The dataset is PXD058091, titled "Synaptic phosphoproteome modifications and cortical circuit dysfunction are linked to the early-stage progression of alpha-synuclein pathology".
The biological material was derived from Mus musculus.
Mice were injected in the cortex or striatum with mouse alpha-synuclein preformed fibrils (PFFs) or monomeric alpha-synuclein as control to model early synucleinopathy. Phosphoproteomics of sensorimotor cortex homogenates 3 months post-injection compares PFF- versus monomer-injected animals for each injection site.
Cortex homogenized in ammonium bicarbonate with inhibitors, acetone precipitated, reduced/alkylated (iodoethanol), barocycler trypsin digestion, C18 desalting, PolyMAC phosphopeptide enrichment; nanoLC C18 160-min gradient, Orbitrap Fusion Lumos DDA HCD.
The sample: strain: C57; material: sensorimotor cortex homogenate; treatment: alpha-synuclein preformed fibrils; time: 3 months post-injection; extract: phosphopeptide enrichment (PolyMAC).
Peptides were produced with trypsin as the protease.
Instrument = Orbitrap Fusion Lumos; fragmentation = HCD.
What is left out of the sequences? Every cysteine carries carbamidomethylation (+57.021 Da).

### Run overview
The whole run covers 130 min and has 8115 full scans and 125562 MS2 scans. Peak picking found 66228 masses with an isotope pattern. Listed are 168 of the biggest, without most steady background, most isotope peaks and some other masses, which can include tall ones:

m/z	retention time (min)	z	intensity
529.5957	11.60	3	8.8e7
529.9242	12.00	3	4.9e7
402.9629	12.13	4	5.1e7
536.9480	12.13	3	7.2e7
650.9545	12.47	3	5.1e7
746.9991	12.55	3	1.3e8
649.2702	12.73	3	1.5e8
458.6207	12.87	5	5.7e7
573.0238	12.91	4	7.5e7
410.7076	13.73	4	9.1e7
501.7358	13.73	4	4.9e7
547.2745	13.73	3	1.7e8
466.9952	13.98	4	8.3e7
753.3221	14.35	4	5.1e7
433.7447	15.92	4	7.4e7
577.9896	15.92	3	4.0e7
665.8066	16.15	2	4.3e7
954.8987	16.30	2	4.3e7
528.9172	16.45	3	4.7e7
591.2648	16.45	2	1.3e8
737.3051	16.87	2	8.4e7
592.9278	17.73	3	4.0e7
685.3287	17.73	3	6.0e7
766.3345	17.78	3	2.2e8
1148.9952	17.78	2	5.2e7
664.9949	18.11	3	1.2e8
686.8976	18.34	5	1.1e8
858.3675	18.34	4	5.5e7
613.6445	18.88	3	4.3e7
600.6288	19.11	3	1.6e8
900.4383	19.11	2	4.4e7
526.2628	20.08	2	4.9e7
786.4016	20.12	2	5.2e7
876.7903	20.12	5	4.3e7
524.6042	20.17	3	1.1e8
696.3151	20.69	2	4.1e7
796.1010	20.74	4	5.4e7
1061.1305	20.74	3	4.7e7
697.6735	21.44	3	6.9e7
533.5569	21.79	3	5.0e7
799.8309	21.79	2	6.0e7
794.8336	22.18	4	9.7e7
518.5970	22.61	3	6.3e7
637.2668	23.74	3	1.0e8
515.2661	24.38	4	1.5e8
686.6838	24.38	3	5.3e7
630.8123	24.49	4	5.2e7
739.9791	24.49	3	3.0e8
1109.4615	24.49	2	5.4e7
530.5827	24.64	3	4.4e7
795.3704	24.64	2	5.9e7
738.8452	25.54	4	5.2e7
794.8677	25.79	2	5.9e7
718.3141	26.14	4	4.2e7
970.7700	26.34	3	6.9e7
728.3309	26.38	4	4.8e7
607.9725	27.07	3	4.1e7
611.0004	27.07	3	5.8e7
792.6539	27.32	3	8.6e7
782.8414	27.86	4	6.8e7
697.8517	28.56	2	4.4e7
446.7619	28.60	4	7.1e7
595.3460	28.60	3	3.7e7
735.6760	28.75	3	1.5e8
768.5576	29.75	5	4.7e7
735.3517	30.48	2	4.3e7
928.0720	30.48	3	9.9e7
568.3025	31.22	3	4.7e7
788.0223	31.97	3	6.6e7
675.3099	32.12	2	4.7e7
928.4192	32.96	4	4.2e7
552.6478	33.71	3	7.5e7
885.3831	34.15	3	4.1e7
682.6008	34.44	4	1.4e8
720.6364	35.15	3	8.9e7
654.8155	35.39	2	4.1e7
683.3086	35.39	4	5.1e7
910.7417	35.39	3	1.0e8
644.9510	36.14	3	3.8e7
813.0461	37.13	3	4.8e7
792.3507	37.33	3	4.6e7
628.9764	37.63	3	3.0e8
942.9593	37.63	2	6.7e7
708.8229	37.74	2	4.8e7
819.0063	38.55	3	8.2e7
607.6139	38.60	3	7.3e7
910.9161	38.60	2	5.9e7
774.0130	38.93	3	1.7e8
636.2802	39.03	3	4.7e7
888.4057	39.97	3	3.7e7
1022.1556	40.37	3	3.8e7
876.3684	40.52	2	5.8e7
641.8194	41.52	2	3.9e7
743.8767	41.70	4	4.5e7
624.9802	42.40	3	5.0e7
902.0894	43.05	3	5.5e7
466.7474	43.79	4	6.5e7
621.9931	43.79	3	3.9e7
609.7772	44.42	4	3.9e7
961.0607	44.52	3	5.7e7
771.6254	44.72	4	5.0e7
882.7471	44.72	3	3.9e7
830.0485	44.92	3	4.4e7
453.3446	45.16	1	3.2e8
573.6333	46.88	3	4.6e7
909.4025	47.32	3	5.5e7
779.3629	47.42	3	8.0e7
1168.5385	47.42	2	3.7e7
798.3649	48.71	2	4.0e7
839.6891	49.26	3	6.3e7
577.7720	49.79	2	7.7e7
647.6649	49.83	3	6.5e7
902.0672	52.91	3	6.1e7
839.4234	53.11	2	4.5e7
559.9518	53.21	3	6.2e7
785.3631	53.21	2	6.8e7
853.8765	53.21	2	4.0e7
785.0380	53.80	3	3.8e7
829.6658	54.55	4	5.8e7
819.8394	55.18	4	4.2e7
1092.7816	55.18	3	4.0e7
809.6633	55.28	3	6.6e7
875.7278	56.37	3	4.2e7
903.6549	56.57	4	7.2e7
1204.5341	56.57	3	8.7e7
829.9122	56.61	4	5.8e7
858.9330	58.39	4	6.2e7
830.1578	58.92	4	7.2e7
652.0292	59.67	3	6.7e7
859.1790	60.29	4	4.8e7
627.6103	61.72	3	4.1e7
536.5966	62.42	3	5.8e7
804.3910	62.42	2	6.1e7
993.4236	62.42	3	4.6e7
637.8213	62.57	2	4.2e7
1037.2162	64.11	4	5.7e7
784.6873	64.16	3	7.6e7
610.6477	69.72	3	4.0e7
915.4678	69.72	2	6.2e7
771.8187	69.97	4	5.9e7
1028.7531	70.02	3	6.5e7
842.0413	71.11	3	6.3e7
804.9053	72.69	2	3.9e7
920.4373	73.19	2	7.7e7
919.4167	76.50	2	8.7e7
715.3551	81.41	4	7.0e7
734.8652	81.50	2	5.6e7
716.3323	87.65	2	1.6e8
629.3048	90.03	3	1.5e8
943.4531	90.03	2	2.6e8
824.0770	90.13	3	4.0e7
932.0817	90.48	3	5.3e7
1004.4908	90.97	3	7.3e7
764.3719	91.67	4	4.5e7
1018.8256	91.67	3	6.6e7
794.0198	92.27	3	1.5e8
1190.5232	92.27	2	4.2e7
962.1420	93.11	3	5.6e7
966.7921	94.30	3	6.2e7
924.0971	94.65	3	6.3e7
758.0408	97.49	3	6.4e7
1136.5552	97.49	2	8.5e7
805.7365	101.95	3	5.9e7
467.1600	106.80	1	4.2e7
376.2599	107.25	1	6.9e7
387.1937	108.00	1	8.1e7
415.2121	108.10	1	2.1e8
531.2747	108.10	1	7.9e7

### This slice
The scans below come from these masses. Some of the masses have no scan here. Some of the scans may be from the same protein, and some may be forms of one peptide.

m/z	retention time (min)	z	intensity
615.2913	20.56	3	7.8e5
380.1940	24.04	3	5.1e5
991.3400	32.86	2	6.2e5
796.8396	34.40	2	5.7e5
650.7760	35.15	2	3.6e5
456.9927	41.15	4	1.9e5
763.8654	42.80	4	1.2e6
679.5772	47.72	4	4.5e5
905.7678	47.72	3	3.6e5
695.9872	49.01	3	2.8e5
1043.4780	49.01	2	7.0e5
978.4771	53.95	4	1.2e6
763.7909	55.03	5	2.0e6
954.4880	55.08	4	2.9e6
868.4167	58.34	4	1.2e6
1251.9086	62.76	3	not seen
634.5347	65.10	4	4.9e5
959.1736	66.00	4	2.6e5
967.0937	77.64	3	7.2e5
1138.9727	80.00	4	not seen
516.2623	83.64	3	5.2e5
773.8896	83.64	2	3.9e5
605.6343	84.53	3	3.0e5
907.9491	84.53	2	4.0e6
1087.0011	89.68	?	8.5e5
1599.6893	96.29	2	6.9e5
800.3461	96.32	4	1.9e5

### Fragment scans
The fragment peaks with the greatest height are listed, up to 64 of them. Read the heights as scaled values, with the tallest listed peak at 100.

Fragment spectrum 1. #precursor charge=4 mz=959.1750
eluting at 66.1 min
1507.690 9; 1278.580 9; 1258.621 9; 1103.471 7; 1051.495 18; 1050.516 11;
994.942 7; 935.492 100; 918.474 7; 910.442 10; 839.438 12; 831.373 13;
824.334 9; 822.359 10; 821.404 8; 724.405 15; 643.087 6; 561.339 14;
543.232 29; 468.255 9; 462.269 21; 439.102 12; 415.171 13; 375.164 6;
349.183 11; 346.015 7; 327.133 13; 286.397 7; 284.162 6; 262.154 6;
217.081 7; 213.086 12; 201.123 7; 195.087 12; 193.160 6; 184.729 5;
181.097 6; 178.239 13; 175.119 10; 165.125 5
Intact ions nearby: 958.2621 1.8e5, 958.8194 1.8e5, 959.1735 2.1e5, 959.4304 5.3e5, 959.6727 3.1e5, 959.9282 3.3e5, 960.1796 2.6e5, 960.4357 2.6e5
Assigned peaks: 175.119: y1 +R | 262.154: y2 +S | 349.183: y3 +S | 462.269: y4 +L | 561.339: y5 +V | 724.405: y6 +Y | 935.492: y8 +PN | 468.255: y8^2+ | 1050.516: y9 +D | 1507.690: y14 | 195.087: b2 +HG | 415.171: b4 +GY | 543.232: b5 +Q | 821.404: y7-NH3 | 918.474: y8-NH3 | 824.334: b8-H3PO4 | 831.373: b15-H3PO4^2+ | 201.123: internal-LS | 213.086: internal-PD | 217.081: internal-TD | 327.133: internal-NPD | 375.164: internal-PNY
Top hit: HGGYQPS[+79.9663]DEHKTDLNPDNLQGGDDLDPNYVLSSR (65%) or HGGYQPSDEHKT[+79.9663]DLNPDNLQGGDDLDPNYVLSSR (20%)
Source protein: Creatine kinase B-type (Ckb, Q04447)

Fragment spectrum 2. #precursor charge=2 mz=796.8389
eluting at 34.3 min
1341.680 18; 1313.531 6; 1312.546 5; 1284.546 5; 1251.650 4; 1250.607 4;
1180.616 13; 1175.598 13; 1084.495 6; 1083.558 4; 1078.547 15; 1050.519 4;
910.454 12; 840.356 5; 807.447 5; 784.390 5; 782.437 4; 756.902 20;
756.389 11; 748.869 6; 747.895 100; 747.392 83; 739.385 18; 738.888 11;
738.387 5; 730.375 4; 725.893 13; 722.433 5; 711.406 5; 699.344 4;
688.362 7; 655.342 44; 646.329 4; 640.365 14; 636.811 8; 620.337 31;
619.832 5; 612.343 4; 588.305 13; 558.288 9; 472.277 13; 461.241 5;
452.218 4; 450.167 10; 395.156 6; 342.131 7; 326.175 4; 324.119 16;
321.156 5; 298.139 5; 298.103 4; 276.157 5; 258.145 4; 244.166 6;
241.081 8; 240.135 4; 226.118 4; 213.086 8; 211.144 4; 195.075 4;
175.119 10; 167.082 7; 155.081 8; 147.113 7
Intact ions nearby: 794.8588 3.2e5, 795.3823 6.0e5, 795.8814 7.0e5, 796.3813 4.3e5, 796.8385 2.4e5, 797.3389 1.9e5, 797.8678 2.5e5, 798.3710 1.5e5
Assigned peaks: 147.113: y1 +K | 276.157: y2 +E | 461.241: y4 +GQ | 558.288: y5 +P | 655.342: y6 +P | 784.390: y7 +E | 1084.495: y10 +GDQ | 211.144: b2 +LP | 258.145: y2-H2O | 1284.546: y12-H3PO4 | 840.356: b8-H3PO4
Top hit: LPS[+79.9663]MGDQEPPGQEK (90%)
Source protein: Cystine/glutamate transporter (Slc7a11, Q9WTR6)

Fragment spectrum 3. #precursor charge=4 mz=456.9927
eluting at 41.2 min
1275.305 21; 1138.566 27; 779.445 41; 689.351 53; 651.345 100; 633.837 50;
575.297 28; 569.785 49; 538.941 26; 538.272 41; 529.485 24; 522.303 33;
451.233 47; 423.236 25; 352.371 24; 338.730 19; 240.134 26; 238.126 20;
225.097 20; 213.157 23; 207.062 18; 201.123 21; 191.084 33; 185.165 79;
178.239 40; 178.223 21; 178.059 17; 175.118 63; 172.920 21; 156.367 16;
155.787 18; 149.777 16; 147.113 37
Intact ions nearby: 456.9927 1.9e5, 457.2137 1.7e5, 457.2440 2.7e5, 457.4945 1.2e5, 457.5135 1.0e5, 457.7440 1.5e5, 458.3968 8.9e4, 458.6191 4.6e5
Assigned peaks: 175.118: y1 +R | 423.236: y3 +FT | 522.303: y4 +V | 651.345: y5 +E | 779.445: y6 +K | 1138.566: y10 | 569.785: y10^2+ | 633.837: y11^2+ +K | 538.272: y14^3+ +SMQ | 213.157: b2 +VI | 689.351: y12-NH3^2+ | 185.165: a2 | 201.123: internal-IS
Top hit: VISMQKGGNMKEVFTR (99%)
Source protein: Creatine kinase B-type (Ckb, Q04447)

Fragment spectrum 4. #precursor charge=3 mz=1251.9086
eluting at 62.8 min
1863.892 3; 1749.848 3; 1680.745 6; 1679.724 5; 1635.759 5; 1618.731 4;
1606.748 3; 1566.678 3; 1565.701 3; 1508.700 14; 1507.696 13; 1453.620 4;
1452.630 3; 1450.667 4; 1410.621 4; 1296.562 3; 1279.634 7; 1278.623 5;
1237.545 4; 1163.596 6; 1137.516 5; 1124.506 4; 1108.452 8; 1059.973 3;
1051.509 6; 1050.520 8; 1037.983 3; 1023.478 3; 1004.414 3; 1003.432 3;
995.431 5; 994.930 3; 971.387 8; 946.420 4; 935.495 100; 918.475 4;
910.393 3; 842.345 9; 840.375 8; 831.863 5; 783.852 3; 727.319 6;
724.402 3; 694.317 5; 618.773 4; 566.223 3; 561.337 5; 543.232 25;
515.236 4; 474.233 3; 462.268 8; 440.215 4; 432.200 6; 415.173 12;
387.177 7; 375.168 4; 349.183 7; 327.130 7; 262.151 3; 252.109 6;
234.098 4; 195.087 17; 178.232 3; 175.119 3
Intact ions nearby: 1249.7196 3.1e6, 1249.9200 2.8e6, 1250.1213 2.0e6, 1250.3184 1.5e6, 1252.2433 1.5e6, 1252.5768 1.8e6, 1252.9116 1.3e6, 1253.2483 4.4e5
Assigned peaks: 175.119: y1 +R | 262.151: y2 +S | 349.183: y3 +S | 462.268: y4 +L | 561.337: y5 +V | 724.402: y6 +Y | 935.495: y8 +PN | 1050.520: y9 +D | 1163.596: y10 +L | 1278.623: y11 +D | 1450.667: y13 +GD | 1507.696: y14 +G | 1635.759: y15 +Q | 1037.983: y19^2+ | 195.087: b2 +HG | 252.109: b3 +G | 415.173: b4 +Y | 543.232: b5 +Q | 727.319: b7 +PS | 842.345: b8 +D | 971.387: b9 +E | 1108.452: b10 +H | 618.773: b11^2+ +K | 1452.630: b13 +TD | 1565.701: b14 +L | 1679.724: b15 +N | 840.375: b15^2+ | 946.420: b17^2+ +PD | 1003.432: b18^2+ +N | 1059.973: b19^2+ +L | 918.475: y8-NH3 | 1618.731: y15-NH3 | 234.098: b3-H2O | 831.863: b15-NH3^2+ | 994.930: b18-NH3^2+ | 387.177: a4 | 515.236: a5 | 327.130: internal-NPD | 375.168: internal-PNY | 440.215: internal-DLNP | 474.233: internal-PNYV | 566.223: internal-PSDEH | 694.317: internal-PSDEHK | 995.431: b18-NH3^2+ isotope | 1279.634: y11 isotope | 1508.700: y14 isotope
Top hit: HGGYQPSDEHKTDLNPDNLQGGDDLDPNYVLSSR (99%)
Source protein: Creatine kinase B-type (Ckb, Q04447)

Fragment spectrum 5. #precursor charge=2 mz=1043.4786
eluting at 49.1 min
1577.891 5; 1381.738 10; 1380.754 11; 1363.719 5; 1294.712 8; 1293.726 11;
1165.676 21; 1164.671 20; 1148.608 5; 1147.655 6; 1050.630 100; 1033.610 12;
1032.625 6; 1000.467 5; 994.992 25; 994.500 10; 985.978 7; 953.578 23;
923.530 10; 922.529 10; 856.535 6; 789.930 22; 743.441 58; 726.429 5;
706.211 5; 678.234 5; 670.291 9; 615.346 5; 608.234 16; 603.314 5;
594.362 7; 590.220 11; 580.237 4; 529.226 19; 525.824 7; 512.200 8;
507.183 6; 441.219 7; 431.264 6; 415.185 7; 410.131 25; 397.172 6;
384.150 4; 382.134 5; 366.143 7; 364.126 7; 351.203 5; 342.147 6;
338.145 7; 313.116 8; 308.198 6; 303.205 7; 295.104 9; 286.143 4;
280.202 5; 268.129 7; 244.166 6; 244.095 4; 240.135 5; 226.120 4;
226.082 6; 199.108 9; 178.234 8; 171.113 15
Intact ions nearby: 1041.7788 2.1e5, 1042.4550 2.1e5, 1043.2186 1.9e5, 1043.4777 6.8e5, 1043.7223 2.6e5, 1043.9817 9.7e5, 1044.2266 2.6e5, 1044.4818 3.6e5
Assigned peaks: 743.441: y6 | 856.535: y7 +L | 953.578: y8 +P | 1050.630: y9 +P | 525.824: y9^2+ | 1164.671: y10 +N | 1293.726: y11 +E | 1380.754: y12 +S | 789.930: y14^2+ +PT | 226.082: b2 +[-17.0265]-QN | 706.211: b6 | 1032.625: y9-H2O | 1033.610: y9-NH3 | 1147.655: y10-NH3 | 1363.719: y12-NH3 | 295.104: b3-H3PO4 | 410.131: b4-H3PO4 | 507.183: b5-H3PO4 | 608.234: b6-H3PO4 | 994.500: p-H3PO4^2+ | 171.113: internal-PT-CO | 199.108: internal-PT | 244.095: internal-EN | 268.129: internal-PTS-H2O | 286.143: internal-PTS | 308.198: internal-PPL | 415.185: internal-PTSE | 529.226: internal-PTSEN | 1165.676: y10 isotope
Top hit: [-17.0265]-QNS[+79.9663]DPTSENPPLPTRIEK (98%)
Source protein: Traf2 and NCK-interacting protein kinase (Tnik, P83510)

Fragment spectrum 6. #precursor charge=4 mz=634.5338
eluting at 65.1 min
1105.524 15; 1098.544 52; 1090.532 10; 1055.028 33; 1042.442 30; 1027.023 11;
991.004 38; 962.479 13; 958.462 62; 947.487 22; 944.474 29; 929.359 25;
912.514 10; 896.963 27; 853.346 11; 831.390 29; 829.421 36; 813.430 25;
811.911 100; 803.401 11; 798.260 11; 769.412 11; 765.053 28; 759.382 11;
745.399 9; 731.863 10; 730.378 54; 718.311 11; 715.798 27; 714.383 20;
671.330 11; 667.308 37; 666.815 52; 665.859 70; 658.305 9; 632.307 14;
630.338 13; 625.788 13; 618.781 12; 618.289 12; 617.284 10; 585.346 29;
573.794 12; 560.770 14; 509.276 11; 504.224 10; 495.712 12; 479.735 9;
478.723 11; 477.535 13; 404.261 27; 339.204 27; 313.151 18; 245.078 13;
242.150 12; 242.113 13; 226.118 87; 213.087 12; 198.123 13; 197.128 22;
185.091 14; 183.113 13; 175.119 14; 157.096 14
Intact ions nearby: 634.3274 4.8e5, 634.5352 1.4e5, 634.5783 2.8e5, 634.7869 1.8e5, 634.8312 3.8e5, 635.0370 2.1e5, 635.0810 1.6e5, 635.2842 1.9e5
Assigned peaks: 715.798: y12^2+ | 477.535: y12^3+ | 585.346: b5 | 829.421: b7 +ED | 958.462: b8 +E | 479.735: b8^2+ | 1105.524: b9 +F | 504.224: y9-H3PO4^2+ | 560.770: y10-H3PO4^2+ | 618.289: y11-H3PO4^2+ | 666.815: y12-H3PO4^2+
Top hit: LRFPAEDEFPDLS[+79.9663]SHNNHMAK (60%) or LRFPAEDEFPDLSS[+79.9663]HNNHMAK (30%)
Source protein: Creatine kinase B-type (Ckb, Q04447)

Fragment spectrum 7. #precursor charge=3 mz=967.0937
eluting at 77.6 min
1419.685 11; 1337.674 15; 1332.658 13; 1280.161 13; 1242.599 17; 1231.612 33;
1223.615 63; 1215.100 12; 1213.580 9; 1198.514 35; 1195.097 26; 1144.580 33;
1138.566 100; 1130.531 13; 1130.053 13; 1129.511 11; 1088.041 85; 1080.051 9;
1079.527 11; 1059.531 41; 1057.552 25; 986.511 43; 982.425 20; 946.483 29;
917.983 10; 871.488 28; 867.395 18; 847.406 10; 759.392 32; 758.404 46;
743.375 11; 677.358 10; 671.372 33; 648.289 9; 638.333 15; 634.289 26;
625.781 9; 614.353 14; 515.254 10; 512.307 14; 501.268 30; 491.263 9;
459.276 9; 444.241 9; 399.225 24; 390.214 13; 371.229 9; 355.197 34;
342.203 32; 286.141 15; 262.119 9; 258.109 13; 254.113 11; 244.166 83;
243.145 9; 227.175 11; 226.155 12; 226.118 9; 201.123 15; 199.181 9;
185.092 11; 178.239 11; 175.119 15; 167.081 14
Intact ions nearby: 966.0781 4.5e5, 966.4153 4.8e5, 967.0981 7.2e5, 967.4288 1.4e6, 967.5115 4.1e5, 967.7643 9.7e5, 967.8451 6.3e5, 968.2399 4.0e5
Assigned peaks: 244.166: y2 +PK | 444.241: y4 +AE | 501.268: y5 +G | 614.353: y6 +L | 671.372: y7 +G | 758.404: y8 +S | 871.488: y9 +L | 986.511: y10 +D | 1057.552: y11 +A | 1144.580: y12 +S | 1231.612: y13 +S | 1332.658: y14 +T | 1419.685: y15 +S | 243.145: b2 +KN | 390.214: b3 +F | 491.263: b4 +T | 638.333: b5 +F | 867.395: b7 +ND | 982.425: b8 +D | 1129.511: b9 +F | 226.155: y2-H2O | 355.197: y3-H2O | 226.118: b2-NH3 | 1198.514: b10-H3PO4 | 648.289: b11-H3PO4^2+ | 167.081: internal-PS-H2O | 185.092: internal-PS | 201.123: internal-LS | 258.109: internal-GAE | 262.119: internal-NF | 371.229: internal-LSGL
Top hit: KNFTFNDDFS[+79.9663]PSSTSSADLSGLGAEPK (98%)
Source protein: Neurabin-1 (Ppp1r9a, Q7TN74)

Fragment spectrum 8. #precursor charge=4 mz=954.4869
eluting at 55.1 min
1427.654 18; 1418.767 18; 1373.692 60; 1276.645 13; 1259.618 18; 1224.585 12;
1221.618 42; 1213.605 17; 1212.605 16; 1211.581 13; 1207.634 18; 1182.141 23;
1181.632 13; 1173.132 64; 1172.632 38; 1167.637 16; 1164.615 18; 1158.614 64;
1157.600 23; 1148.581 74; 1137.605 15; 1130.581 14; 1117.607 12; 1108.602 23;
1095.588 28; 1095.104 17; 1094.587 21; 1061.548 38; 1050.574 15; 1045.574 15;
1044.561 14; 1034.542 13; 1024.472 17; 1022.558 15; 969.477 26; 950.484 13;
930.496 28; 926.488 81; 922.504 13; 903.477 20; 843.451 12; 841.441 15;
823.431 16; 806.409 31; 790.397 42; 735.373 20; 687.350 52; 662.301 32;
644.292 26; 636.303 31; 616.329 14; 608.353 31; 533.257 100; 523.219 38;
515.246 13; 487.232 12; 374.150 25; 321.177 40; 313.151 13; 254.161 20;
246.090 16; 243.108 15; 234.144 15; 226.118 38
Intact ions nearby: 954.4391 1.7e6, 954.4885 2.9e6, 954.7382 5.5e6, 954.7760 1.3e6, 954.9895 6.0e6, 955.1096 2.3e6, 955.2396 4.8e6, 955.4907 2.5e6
Assigned peaks: 234.144: y2 +SK | 321.177: y3 +S | 533.257: y5 +PD | 662.301: y6 +E | 790.397: y7 +K | 903.477: y8 +L | 1061.548: y10 +GT | 1148.581: y11 +S | 1276.645: y12 +Q | 1373.692: y13 +P | 687.350: y13^2+ | 246.090: b2 +MN | 374.150: b3 +Q | 487.232: b4 +L | 1024.472: b8 | 1157.600: b20^2+ | 1221.618: b21^2+ +Q | 515.246: y5-H2O | 644.292: y6-H2O | 1130.581: y11-H2O | 1259.618: y12-NH3 | 806.409: y15-H2O^2+ | 926.488: b8-H3PO4 | 1094.587: b10-H3PO4 | 1044.561: b19-H3PO4^2+ | 1108.602: b20-H3PO4^2+ | 1172.632: b21-H3PO4^2+ | 1212.605: b21-H2O^2+ | 226.118: internal-PQ | 243.108: internal-NQ | 254.161: internal-RP | 313.151: internal-SPQ | 1095.588: b10-H3PO4 isotope | 1173.132: b21-H3PO4^2+ isotope
Top hit: MNQLLS[+79.9663]RTPALSPQRPLTTQQPQSGTLKEPDSSK (95%)
Source protein: Synapsin-2 (Syn2, Q64332)

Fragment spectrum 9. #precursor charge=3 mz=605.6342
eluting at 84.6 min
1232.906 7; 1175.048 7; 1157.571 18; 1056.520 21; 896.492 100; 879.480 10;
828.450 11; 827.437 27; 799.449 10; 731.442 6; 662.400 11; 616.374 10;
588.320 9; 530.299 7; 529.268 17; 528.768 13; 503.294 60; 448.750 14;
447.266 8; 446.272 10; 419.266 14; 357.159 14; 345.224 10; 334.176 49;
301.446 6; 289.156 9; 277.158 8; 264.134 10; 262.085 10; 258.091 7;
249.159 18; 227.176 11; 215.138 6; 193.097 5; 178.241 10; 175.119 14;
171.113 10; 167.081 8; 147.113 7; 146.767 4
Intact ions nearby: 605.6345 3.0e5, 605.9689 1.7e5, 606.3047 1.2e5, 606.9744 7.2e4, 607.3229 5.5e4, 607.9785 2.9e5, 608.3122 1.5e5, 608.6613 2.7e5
Assigned peaks: 175.119: y1 +R | 345.224: y3 +GL | 446.272: y4 +T | 503.294: y5 +G | 616.374: y6 +L | 171.113: b2 +LG | 334.176: b3 +Y | 799.449: y8-H3PO4 | 896.492: y9-H3PO4 | 448.750: y9-H3PO4^2+ | 1056.520: y10-H3PO4 | 528.768: y10-H3PO4^2+ | 1157.571: y11-H3PO4 | 215.138: internal-LT | 227.176: internal-IL | 258.091: internal-CP | 262.085: internal-TC
Top hit: LGYILTCPS[+79.9663]NLGTGLR (99%)
Source protein: Creatine kinase B-type (Ckb, Q04447) (or a close relative)

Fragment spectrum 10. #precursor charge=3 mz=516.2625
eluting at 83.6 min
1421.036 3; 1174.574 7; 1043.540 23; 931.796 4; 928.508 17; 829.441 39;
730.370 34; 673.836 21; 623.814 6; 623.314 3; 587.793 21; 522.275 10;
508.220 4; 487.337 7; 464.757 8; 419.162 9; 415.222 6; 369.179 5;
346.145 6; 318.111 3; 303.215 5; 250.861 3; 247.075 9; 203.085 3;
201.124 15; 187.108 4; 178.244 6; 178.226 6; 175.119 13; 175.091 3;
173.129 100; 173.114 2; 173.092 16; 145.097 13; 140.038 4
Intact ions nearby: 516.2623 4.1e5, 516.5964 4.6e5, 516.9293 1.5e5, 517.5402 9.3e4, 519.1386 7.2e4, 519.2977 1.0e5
Assigned peaks: 175.119: y1 +R | 303.215: y2 +K | 487.337: y4 +AL | 730.370: y5 +Y[+79.9663] | 829.441: y6 +V | 415.222: y6^2+ | 928.508: y7 +V | 464.757: y7^2+ | 1043.540: y8 +D | 522.275: y8^2+ | 1174.574: y9 +M | 587.793: y9^2+ | 623.314: y10^2+ +A | 673.836: y11^2+ +T | 201.124: b2 +TV | 173.129: a2 | 145.097: internal-TA-CO | 173.092: internal-TA | 175.091: internal-AM-CO | 203.085: internal-AM | 247.075: internal-MD | 346.145: internal-MDV | 419.162: internal-TAMD
Top hit: TVTAMDVVY[+79.9663]ALKR (99%)
Source protein: Histone H4 (H4c1, P62806)

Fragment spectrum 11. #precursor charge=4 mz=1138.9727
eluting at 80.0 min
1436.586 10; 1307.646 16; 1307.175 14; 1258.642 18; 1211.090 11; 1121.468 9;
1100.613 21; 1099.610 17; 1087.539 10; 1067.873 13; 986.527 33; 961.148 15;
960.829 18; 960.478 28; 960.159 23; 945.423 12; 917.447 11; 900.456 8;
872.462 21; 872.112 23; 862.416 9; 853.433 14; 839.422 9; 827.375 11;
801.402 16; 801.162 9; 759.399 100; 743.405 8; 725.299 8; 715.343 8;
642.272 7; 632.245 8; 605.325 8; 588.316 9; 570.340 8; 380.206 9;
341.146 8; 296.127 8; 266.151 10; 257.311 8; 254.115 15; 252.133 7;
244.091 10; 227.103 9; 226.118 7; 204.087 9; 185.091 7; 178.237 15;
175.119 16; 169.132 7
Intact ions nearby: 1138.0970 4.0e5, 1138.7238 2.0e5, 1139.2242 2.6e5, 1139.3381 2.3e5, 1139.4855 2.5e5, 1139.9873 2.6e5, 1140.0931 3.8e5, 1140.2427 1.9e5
Assigned peaks: no ion series assigned
Top hit: unassigned

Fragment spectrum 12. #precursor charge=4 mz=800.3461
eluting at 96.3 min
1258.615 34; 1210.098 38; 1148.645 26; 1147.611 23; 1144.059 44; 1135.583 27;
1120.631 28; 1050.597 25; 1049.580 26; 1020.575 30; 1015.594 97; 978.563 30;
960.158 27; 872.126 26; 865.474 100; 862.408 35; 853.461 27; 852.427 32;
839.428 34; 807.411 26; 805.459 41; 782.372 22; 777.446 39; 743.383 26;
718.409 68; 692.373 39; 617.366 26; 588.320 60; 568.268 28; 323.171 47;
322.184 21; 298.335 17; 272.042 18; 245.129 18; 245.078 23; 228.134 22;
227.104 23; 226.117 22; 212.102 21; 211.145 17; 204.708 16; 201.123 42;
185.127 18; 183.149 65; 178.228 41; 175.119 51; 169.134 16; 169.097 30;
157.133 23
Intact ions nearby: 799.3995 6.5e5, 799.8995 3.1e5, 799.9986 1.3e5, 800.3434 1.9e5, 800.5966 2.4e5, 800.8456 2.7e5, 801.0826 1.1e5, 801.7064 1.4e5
Assigned peaks: 175.119: y1 +R | 617.366: y5 | 718.409: y6 +T | 865.474: y7 +F | 978.563: y8 +L | 1049.580: y9 +A | 1120.631: y10 +A | 245.129: b2-H2O
Top hit: VYQTS[+79.9663]PTDEDEEDDESSAAALFTSELLR (35%) or VY[+79.9663]QTSPTDEDEEDDESSAAALFTSELLR (35%) or VYQT[+79.9663]SPTDEDEEDDESSAAALFTSELLR (5%) or VYQTSPTDEDEEDDES[+79.9663]SAAALFTSELLR (5%)
Source protein: Traf2 and NCK-interacting protein kinase (Tnik, P83510), if the peptide is right

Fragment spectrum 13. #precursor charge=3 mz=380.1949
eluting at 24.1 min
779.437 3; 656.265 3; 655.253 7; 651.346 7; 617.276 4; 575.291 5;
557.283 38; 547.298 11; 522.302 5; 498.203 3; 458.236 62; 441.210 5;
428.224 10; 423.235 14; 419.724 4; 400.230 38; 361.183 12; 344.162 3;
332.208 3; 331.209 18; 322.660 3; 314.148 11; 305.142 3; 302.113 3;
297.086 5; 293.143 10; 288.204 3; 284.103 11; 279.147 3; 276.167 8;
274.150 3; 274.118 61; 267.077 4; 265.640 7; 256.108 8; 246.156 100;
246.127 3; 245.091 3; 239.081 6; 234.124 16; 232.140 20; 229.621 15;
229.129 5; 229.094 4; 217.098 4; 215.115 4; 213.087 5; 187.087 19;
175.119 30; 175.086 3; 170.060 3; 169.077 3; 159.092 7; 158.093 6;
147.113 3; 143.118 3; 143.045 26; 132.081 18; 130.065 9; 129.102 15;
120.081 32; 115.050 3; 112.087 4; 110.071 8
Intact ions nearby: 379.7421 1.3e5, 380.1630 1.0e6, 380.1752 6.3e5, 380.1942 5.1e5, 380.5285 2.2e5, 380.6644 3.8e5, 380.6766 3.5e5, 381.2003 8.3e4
Against scan 3, the neutral mass is about 686.38 Da lighter. Shared peaks include scan 3's y1, y3, y4, y5 and y6.
Assigned peaks: 175.119: y1 +R | 276.167: y2 +T | 423.235: y3 +F | 522.302: y4 +V | 651.346: y5 +E | 779.437: y6 +K | 115.050: b2 +GG | 229.094: b3 +N | 617.276: b6 +MKE | 158.093: y1-NH3 | 112.087: immonium R-NH3 | 120.081: immonium F
Top hit: GGNMKEVFTR (90%)
Source protein: Creatine kinase B-type (Ckb, Q04447)

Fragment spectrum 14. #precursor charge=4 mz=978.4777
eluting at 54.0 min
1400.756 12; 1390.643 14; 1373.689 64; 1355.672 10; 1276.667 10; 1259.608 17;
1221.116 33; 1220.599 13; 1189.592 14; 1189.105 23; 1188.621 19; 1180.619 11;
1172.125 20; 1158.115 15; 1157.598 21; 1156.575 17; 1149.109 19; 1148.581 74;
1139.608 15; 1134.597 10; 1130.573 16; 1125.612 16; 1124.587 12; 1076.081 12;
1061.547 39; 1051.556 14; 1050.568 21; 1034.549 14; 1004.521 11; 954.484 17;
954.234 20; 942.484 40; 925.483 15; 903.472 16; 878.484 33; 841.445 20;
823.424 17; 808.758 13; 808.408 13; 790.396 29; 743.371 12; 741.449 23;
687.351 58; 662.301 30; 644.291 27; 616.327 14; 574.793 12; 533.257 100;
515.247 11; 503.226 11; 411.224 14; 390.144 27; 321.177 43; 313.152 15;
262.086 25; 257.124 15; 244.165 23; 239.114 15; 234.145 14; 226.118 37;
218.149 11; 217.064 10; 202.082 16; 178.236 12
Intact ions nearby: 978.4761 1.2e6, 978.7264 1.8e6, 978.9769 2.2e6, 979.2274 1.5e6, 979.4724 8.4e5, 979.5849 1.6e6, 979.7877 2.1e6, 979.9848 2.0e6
Assigned peaks: 234.145: y2 +SK | 321.177: y3 +S | 533.257: y5 +PD | 662.301: y6 +E | 790.396: y7 +K | 903.472: y8 +L | 1004.521: y9 +T | 1061.547: y10 +G | 1148.581: y11 +S | 574.793: y11^2+ | 1373.689: y13 +PQ | 687.351: y13^2+ | 262.086: b2 +M[+15.9949]N | 390.144: b3 +Q | 503.226: b4 +L | 515.247: y5-H2O | 644.291: y6-H2O | 1130.573: y11-H2O | 1259.608: y12-NH3 | 1355.672: y13-H2O | 942.484: b8-H3PO4 | 1390.643: b12-H3PO4 | 1156.575: b20-H3PO4^2+ | 226.118: internal-PQ | 257.124: internal-QQ | 313.152: internal-PQS
Top hit: M[+15.9949]NQLLSRT[+79.9663]PALS[+79.9663]PQRPLTTQQPQSGTLKEPDSSK (45%) or M[+15.9949]NQLLS[+79.9663]RTPALS[+79.9663]PQRPLTTQQPQSGTLKEPDSSK (30%)
Source protein: Synapsin-2 (Syn2, Q64332), if the peptide is right

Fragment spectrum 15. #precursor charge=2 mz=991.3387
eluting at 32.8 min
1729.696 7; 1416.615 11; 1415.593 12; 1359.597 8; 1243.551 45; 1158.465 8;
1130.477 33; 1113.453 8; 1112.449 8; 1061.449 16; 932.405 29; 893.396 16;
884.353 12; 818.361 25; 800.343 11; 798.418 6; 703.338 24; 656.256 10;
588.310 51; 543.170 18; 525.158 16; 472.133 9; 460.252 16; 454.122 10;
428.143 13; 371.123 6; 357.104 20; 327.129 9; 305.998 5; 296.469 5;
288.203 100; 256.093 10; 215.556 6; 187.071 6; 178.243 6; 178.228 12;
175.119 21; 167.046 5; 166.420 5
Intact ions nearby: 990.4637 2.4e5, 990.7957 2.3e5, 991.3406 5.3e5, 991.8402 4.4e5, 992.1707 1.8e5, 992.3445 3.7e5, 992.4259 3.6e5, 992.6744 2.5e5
Assigned peaks: 175.119: y1 +R | 288.203: y2 +L | 460.252: y4 +GD | 588.310: y6 +GA | 703.338: y7 +D | 818.361: y8 +D | 932.405: y9 +N | 1061.449: y10 +E | 187.071: b2 +AD | 1130.477: y11-H3PO4 | 1243.551: y12-H3PO4 | 1415.593: y14-H3PO4 | 256.093: b3-H3PO4 | 371.123: b4-H3PO4 | 428.143: b5-H3PO4 | 543.170: b6-H3PO4 | 656.256: b7-H3PO4 | 525.158: internal-DLS[+79.9663]E
Top hit: ADS[+79.9663]DGDLS[+79.9663]ENDDGAGDLR (99%)
Source protein: A-kinase anchor protein 8 (Akap8, Q9DBR0)

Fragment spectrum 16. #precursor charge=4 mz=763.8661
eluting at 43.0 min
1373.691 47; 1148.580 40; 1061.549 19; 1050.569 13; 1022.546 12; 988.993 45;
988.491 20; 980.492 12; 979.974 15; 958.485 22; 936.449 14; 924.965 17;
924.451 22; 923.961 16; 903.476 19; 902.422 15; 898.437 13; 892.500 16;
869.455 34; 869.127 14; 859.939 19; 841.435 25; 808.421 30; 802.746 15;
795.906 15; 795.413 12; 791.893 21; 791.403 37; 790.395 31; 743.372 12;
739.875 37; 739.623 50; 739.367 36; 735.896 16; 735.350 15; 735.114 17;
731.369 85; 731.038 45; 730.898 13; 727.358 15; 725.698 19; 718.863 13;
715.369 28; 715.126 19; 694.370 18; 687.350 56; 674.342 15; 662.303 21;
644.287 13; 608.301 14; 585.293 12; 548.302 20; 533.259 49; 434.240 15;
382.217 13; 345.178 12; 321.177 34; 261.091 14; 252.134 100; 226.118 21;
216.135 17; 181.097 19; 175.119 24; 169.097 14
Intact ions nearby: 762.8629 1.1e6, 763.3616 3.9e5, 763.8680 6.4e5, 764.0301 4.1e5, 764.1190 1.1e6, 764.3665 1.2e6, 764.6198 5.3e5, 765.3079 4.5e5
Compared with scan 8, this peptide measures about 762.48 Da lighter. Recurring here: scan 8's y5, y6, y7, y8, y10, y11, y13 and y13^2+.
Assigned peaks: 321.177: y3 +SSK | 533.259: y5 +PD | 662.303: y6 +E | 790.395: y7 +K | 903.476: y8 +L | 1061.549: y10 +GT | 1148.580: y11 +S | 1373.691: y13 +PQ | 687.350: y13^2+ | 808.421: y22^3+ | 216.135: y2-H2O | 644.287: y6-H2O | 181.097: b2-H3PO4 | 252.134: b3-H3PO4 | 727.358: b13-H3PO4^2+ | 739.367: p-H3PO4^4+ | 739.623: p-H3PO4^4+ isotope | 739.875: p-H3PO4^4+ 2nd isotope
Top hit: T[+79.9663]PALS[+79.9663]PQRPLTTQQPQSGTLKEPDSSK (70%) or T[+79.9663]PALSPQRPLT[+79.9663]TQQPQSGTLKEPDSSK (10%) or T[+79.9663]PALSPQRPLTT[+79.9663]QQPQSGTLKEPDSSK (10%)
Source protein: Synapsin-2 (Syn2, Q64332)

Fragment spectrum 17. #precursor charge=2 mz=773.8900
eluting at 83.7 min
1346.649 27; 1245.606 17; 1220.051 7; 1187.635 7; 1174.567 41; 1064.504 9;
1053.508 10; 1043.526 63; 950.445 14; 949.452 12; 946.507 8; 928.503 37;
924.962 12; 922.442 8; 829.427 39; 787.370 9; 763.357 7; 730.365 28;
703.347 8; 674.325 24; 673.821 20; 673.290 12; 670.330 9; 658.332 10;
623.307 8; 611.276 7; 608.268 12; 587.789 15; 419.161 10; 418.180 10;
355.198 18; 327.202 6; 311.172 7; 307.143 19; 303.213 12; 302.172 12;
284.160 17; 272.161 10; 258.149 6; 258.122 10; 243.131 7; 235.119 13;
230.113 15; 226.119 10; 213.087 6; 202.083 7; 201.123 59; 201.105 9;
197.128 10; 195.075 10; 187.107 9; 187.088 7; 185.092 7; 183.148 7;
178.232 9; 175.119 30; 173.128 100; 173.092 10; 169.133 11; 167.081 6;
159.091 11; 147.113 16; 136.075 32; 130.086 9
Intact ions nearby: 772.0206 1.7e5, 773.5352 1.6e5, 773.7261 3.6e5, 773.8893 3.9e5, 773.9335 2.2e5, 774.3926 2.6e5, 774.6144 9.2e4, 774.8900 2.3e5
The same neutral mass as scan 10, in a different charge state and at about the same time. Shared peaks include that scan's y5, y6, y7, y8, y9, y9^2+, y10^2+ and y11^2+.
Assigned peaks: 175.119: y1 +R | 303.213: y2 +K | 730.365: y5 +Y[+79.9663]AL | 829.427: y6 +V | 928.503: y7 +V | 1043.526: y8 +D | 1174.567: y9 +M | 587.789: y9^2+ | 1245.606: y10 +A | 623.307: y10^2+ | 1346.649: y11 +T | 673.821: y11^2+ | 201.123: b2 +TV | 302.172: b3 +T | 284.160: b3-H2O | 355.198: b4-H2O | 173.128: a2 | 173.092: internal-TA | 272.161: internal-VTA | 419.161: internal-TAMD | 136.075: immonium Y | 674.325: y11^2+ isotope
Top hit: TVTAMDVVY[+79.9663]ALKR (99%)
Source protein: Histone H4 (H4c1, P62806)

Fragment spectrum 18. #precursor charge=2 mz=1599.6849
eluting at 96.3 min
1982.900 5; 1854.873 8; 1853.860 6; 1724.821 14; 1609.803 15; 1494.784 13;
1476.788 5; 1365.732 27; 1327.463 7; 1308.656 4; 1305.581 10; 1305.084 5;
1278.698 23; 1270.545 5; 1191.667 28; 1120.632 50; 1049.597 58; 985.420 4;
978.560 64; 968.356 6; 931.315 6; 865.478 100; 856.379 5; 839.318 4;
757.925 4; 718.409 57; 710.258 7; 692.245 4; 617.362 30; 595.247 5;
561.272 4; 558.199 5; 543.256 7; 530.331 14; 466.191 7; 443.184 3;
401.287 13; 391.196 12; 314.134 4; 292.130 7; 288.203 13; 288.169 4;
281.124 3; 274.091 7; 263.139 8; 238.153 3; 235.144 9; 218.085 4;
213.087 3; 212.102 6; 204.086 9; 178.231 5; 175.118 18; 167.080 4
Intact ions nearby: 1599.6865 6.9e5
Assigned peaks: 175.118: y1 +R | 288.203: y2 +L | 401.287: y3 +L | 530.331: y4 +E | 617.362: y5 +S | 718.409: y6 +T | 865.478: y7 +F | 978.560: y8 +L | 1049.597: y9 +A | 1120.632: y10 +A | 1191.667: y11 +A | 1278.698: y12 +S | 1365.732: y13 +S | 1494.784: y14 +E | 1609.803: y15 +D | 1724.821: y16 +D | 1853.860: y17 +E | 1982.900: y18 +E | 1270.545: y23^2+ | 263.139: b2 +VY | 391.196: b3 +Q | 1476.788: y14-H2O | 1305.084: y24-H3PO4^2+ | 561.272: b5-H3PO4 | 839.318: b7-H2O | 1327.463: b11-H2O | 235.144: a2 | 292.130: internal-YQ | 314.134: internal-PTD | 558.199: internal-PTDED | 1305.581: y24-H3PO4^2+ isotope | 1854.873: y17 isotope
Top hit: VYQTS[+79.9663]PTDEDEEDDESSAAALFTSELLR (80%) or VYQT[+79.9663]SPTDEDEEDDESSAAALFTSELLR (15%)
Source protein: Traf2 and NCK-interacting protein kinase (Tnik, P83510)

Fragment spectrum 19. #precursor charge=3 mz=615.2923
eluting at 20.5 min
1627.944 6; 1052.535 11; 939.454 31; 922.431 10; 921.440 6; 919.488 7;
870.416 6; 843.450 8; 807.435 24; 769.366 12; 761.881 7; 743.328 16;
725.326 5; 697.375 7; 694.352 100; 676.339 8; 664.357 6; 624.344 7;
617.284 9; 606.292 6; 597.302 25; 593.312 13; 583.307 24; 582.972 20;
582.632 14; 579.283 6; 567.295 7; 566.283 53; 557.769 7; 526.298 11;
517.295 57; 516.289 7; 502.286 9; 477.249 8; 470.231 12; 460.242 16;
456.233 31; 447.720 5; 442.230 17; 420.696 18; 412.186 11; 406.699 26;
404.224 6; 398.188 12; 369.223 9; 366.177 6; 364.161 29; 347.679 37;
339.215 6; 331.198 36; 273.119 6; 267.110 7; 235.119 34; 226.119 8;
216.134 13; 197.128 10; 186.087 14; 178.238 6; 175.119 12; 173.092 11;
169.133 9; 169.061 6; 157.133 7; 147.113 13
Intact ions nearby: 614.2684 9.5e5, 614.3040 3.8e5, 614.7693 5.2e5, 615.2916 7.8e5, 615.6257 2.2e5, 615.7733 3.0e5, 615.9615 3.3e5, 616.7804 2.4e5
Assigned peaks: 147.113: y1 +K | 331.198: y3 +PS | 460.242: y4 +E | 597.302: y5 +H | 694.352: y6 +P | 347.679: y6^2+ | 807.435: y7 +L | 404.224: y7^2+ | 502.286: y9^2+ +PV | 186.087: b2 +AN | 273.119: b3 +S | 617.284: b6 +KSE | 216.134: y2-H2O | 442.230: y4-H2O | 579.283: y5-H2O | 676.339: y6-H2O | 169.061: b2-NH3 | 470.231: b5-H2O | 743.328: b8-H3PO4 | 420.696: b9-H3PO4^2+ | 939.454: b10-H3PO4 | 1052.535: b11-H3PO4 | 582.632: p-H3PO4^3+ | 922.431: p^2+ | 169.133: internal-PV-CO | 197.128: internal-PV | 235.119: internal-PH | 267.110: internal-HE | 364.161: internal-PHE | 477.249: internal-LPHE | 582.972: p-H3PO4^3+ isotope | 583.307: p-H3PO4^3+ 2nd isotope
Top hit: ANSKSEGS[+79.9663]PVLPHEPSK (98%)
Source protein: Traf2 and NCK-interacting protein kinase (Tnik, P83510)

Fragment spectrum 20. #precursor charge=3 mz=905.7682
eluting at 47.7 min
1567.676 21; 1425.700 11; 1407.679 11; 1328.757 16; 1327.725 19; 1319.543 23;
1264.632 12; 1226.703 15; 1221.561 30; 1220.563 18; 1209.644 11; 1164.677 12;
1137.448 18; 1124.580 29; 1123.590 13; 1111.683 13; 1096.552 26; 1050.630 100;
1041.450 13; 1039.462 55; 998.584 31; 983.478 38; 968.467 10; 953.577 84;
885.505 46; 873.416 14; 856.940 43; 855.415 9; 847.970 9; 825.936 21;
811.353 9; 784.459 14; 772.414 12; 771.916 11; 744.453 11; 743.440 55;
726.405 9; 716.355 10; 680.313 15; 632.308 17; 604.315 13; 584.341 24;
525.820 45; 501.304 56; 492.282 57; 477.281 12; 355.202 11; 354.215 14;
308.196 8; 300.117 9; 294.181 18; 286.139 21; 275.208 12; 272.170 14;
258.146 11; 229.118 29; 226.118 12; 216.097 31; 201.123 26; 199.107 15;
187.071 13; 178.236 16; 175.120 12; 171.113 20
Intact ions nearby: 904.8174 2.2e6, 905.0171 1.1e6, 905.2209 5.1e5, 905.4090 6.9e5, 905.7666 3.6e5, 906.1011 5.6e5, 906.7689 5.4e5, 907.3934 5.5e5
Compared with scan 5, the neutral mass is about 629.34 Da heavier. Recurring here: scan 5's y6, y8, y9, y9^2+ and y10. Shifted by that mass: that scan's b2 to 855.415 (b7 here).
Assigned peaks: 743.440: y6 | 953.577: y8 +PL | 1050.630: y9 +P | 525.820: y9^2+ | 1164.677: y10 +N | 229.118: b2 +VE | 855.415: b7 | 1137.448: b9 +S[+79.9663]D | 1220.563: b21^2+ | 258.146: y2-H2O | 1039.462: b9-H3PO4 | 1567.676: b14-H3PO4 | 201.123: a2 | 286.139: internal-PTS | 308.196: internal-PPL
Top hit: VEMPRQNS[+79.9663]DPTSENPPLPTRIEK (90%)
Source protein: Traf2 and NCK-interacting protein kinase (Tnik, P83510)

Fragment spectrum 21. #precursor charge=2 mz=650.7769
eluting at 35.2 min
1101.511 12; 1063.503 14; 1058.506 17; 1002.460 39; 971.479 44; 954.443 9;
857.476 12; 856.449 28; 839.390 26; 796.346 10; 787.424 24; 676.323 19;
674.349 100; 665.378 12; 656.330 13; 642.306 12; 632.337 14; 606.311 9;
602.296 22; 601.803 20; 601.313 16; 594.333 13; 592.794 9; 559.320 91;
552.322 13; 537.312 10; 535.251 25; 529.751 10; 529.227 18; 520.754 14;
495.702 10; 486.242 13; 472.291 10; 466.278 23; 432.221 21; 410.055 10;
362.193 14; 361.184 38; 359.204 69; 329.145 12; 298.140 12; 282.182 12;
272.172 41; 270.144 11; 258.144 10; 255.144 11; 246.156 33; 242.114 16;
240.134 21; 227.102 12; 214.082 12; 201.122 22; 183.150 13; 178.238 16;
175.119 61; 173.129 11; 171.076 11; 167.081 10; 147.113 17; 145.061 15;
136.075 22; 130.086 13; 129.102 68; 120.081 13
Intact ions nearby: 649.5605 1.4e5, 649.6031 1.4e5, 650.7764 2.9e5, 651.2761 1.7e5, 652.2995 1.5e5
Assigned peaks: 175.119: y1 +R | 272.172: y2 +P | 359.204: y3 +S | 472.291: y4 +L | 559.320: y5 +S | 674.349: y6 +D | 787.424: y7 +L | 954.443: y8 +S[+79.9663] | 145.061: b2 +GS | 255.144: y2-NH3 | 656.330: y6-H2O | 856.449: y8-H3PO4 | 971.479: y9-H3PO4 | 486.242: y9-H3PO4^2+ | 1058.506: y10-H3PO4 | 529.751: y10-H3PO4^2+ | 214.082: b3-H2O | 529.227: b6-H3PO4 | 173.129: internal-SL-CO | 201.122: internal-SL
Top hit: GSSDS[+79.9663]LDSLSPR (99%)
Source protein: Neurabin-1 (Ppp1r9a, Q7TN74)

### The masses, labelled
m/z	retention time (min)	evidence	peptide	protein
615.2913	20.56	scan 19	ANSKSEGS[+79.9663]PVLPHEPSK	Tnik
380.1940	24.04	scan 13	GGNMKEVFTR	Ckb
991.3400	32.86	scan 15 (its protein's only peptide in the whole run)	ADS[+79.9663]DGDLS[+79.9663]ENDDGAGDLR	Akap8 (rests on one peptide)
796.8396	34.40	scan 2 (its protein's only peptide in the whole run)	LPS[+79.9663]MGDQEPPGQEK	Slc7a11 (rests on one peptide)
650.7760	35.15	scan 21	GSSDS[+79.9663]LDSLSPR	Ppp1r9a
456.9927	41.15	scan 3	VISMQKGGNMKEVFTR	Ckb
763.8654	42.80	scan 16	T[+79.9663]PALS[+79.9663]PQRPLTTQQPQSGTLKEPDSSK (site uncertain)	Syn2
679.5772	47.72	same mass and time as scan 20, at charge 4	VEMPRQNS[+79.9663]DPTSENPPLPTRIEK	Tnik
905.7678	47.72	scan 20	VEMPRQNS[+79.9663]DPTSENPPLPTRIEK	Tnik
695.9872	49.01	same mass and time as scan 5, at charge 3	[-17.0265]-QNS[+79.9663]DPTSENPPLPTRIEK	Tnik
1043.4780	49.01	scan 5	[-17.0265]-QNS[+79.9663]DPTSENPPLPTRIEK	Tnik
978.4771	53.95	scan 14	M[+15.9949]NQLLSRT[+79.9663]PALS[+79.9663]PQRPLTTQQPQSGTLKEPDSSK (only a guess)	Syn2, if the peptide is right
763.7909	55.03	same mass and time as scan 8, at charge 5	MNQLLS[+79.9663]RTPALSPQRPLTTQQPQSGTLKEPDSSK	Syn2
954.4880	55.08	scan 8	MNQLLS[+79.9663]RTPALSPQRPLTTQQPQSGTLKEPDSSK	Syn2
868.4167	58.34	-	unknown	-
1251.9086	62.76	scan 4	HGGYQPSDEHKTDLNPDNLQGGDDLDPNYVLSSR	Ckb
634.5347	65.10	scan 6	LRFPAEDEFPDLS[+79.9663]SHNNHMAK (site uncertain)	Ckb
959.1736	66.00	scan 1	HGGYQPS[+79.9663]DEHKTDLNPDNLQGGDDLDPNYVLSSR (site uncertain)	Ckb
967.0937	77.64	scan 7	KNFTFNDDFS[+79.9663]PSSTSSADLSGLGAEPK	Ppp1r9a
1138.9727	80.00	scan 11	unknown	-
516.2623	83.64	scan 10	TVTAMDVVY[+79.9663]ALKR	H4c1
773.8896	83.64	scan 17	TVTAMDVVY[+79.9663]ALKR	H4c1
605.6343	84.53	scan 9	LGYILTCPS[+79.9663]NLGTGLR	Ckb (or a close relative)
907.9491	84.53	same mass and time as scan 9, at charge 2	LGYILTCPS[+79.9663]NLGTGLR	Ckb (or a close relative)
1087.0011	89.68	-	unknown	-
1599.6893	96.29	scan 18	VYQTS[+79.9663]PTDEDEEDDESSAAALFTSELLR (site uncertain)	Tnik
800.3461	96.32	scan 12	VYQTS[+79.9663]PTDEDEEDDESSAAALFTSELLR (only a guess)	Tnik, if the peptide is right

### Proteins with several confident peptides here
- Scans 1, 3, 4, 6, 9 and 13: 5 peptides of Creatine kinase B-type (Ckb, Q04447). These scans cover residues 12-32, 97-130, 237-252 and 277-292 of its 381 residues. 1 of the peptides could also come from a close relative.
- Scans 5, 18, 19 and 20: 4 peptides of Traf2 and NCK-interacting protein kinase (Tnik, P83510). These scans cover residues 604-626, 733-749 and 944-971 of its 1323 residues. Scan 12 may belong here too.
- Scans 7 and 21: 2 peptides of Neurabin-1 (Ppp1r9a, Q7TN74). These scans cover residues 183-194 and 920-946 of its 1095 residues.
- Scans 8 and 16: 2 peptides of Synapsin-2 (Syn2, Q64332). These scans cover residues 415-448 of its 586 residues. Scan 14 may belong here too.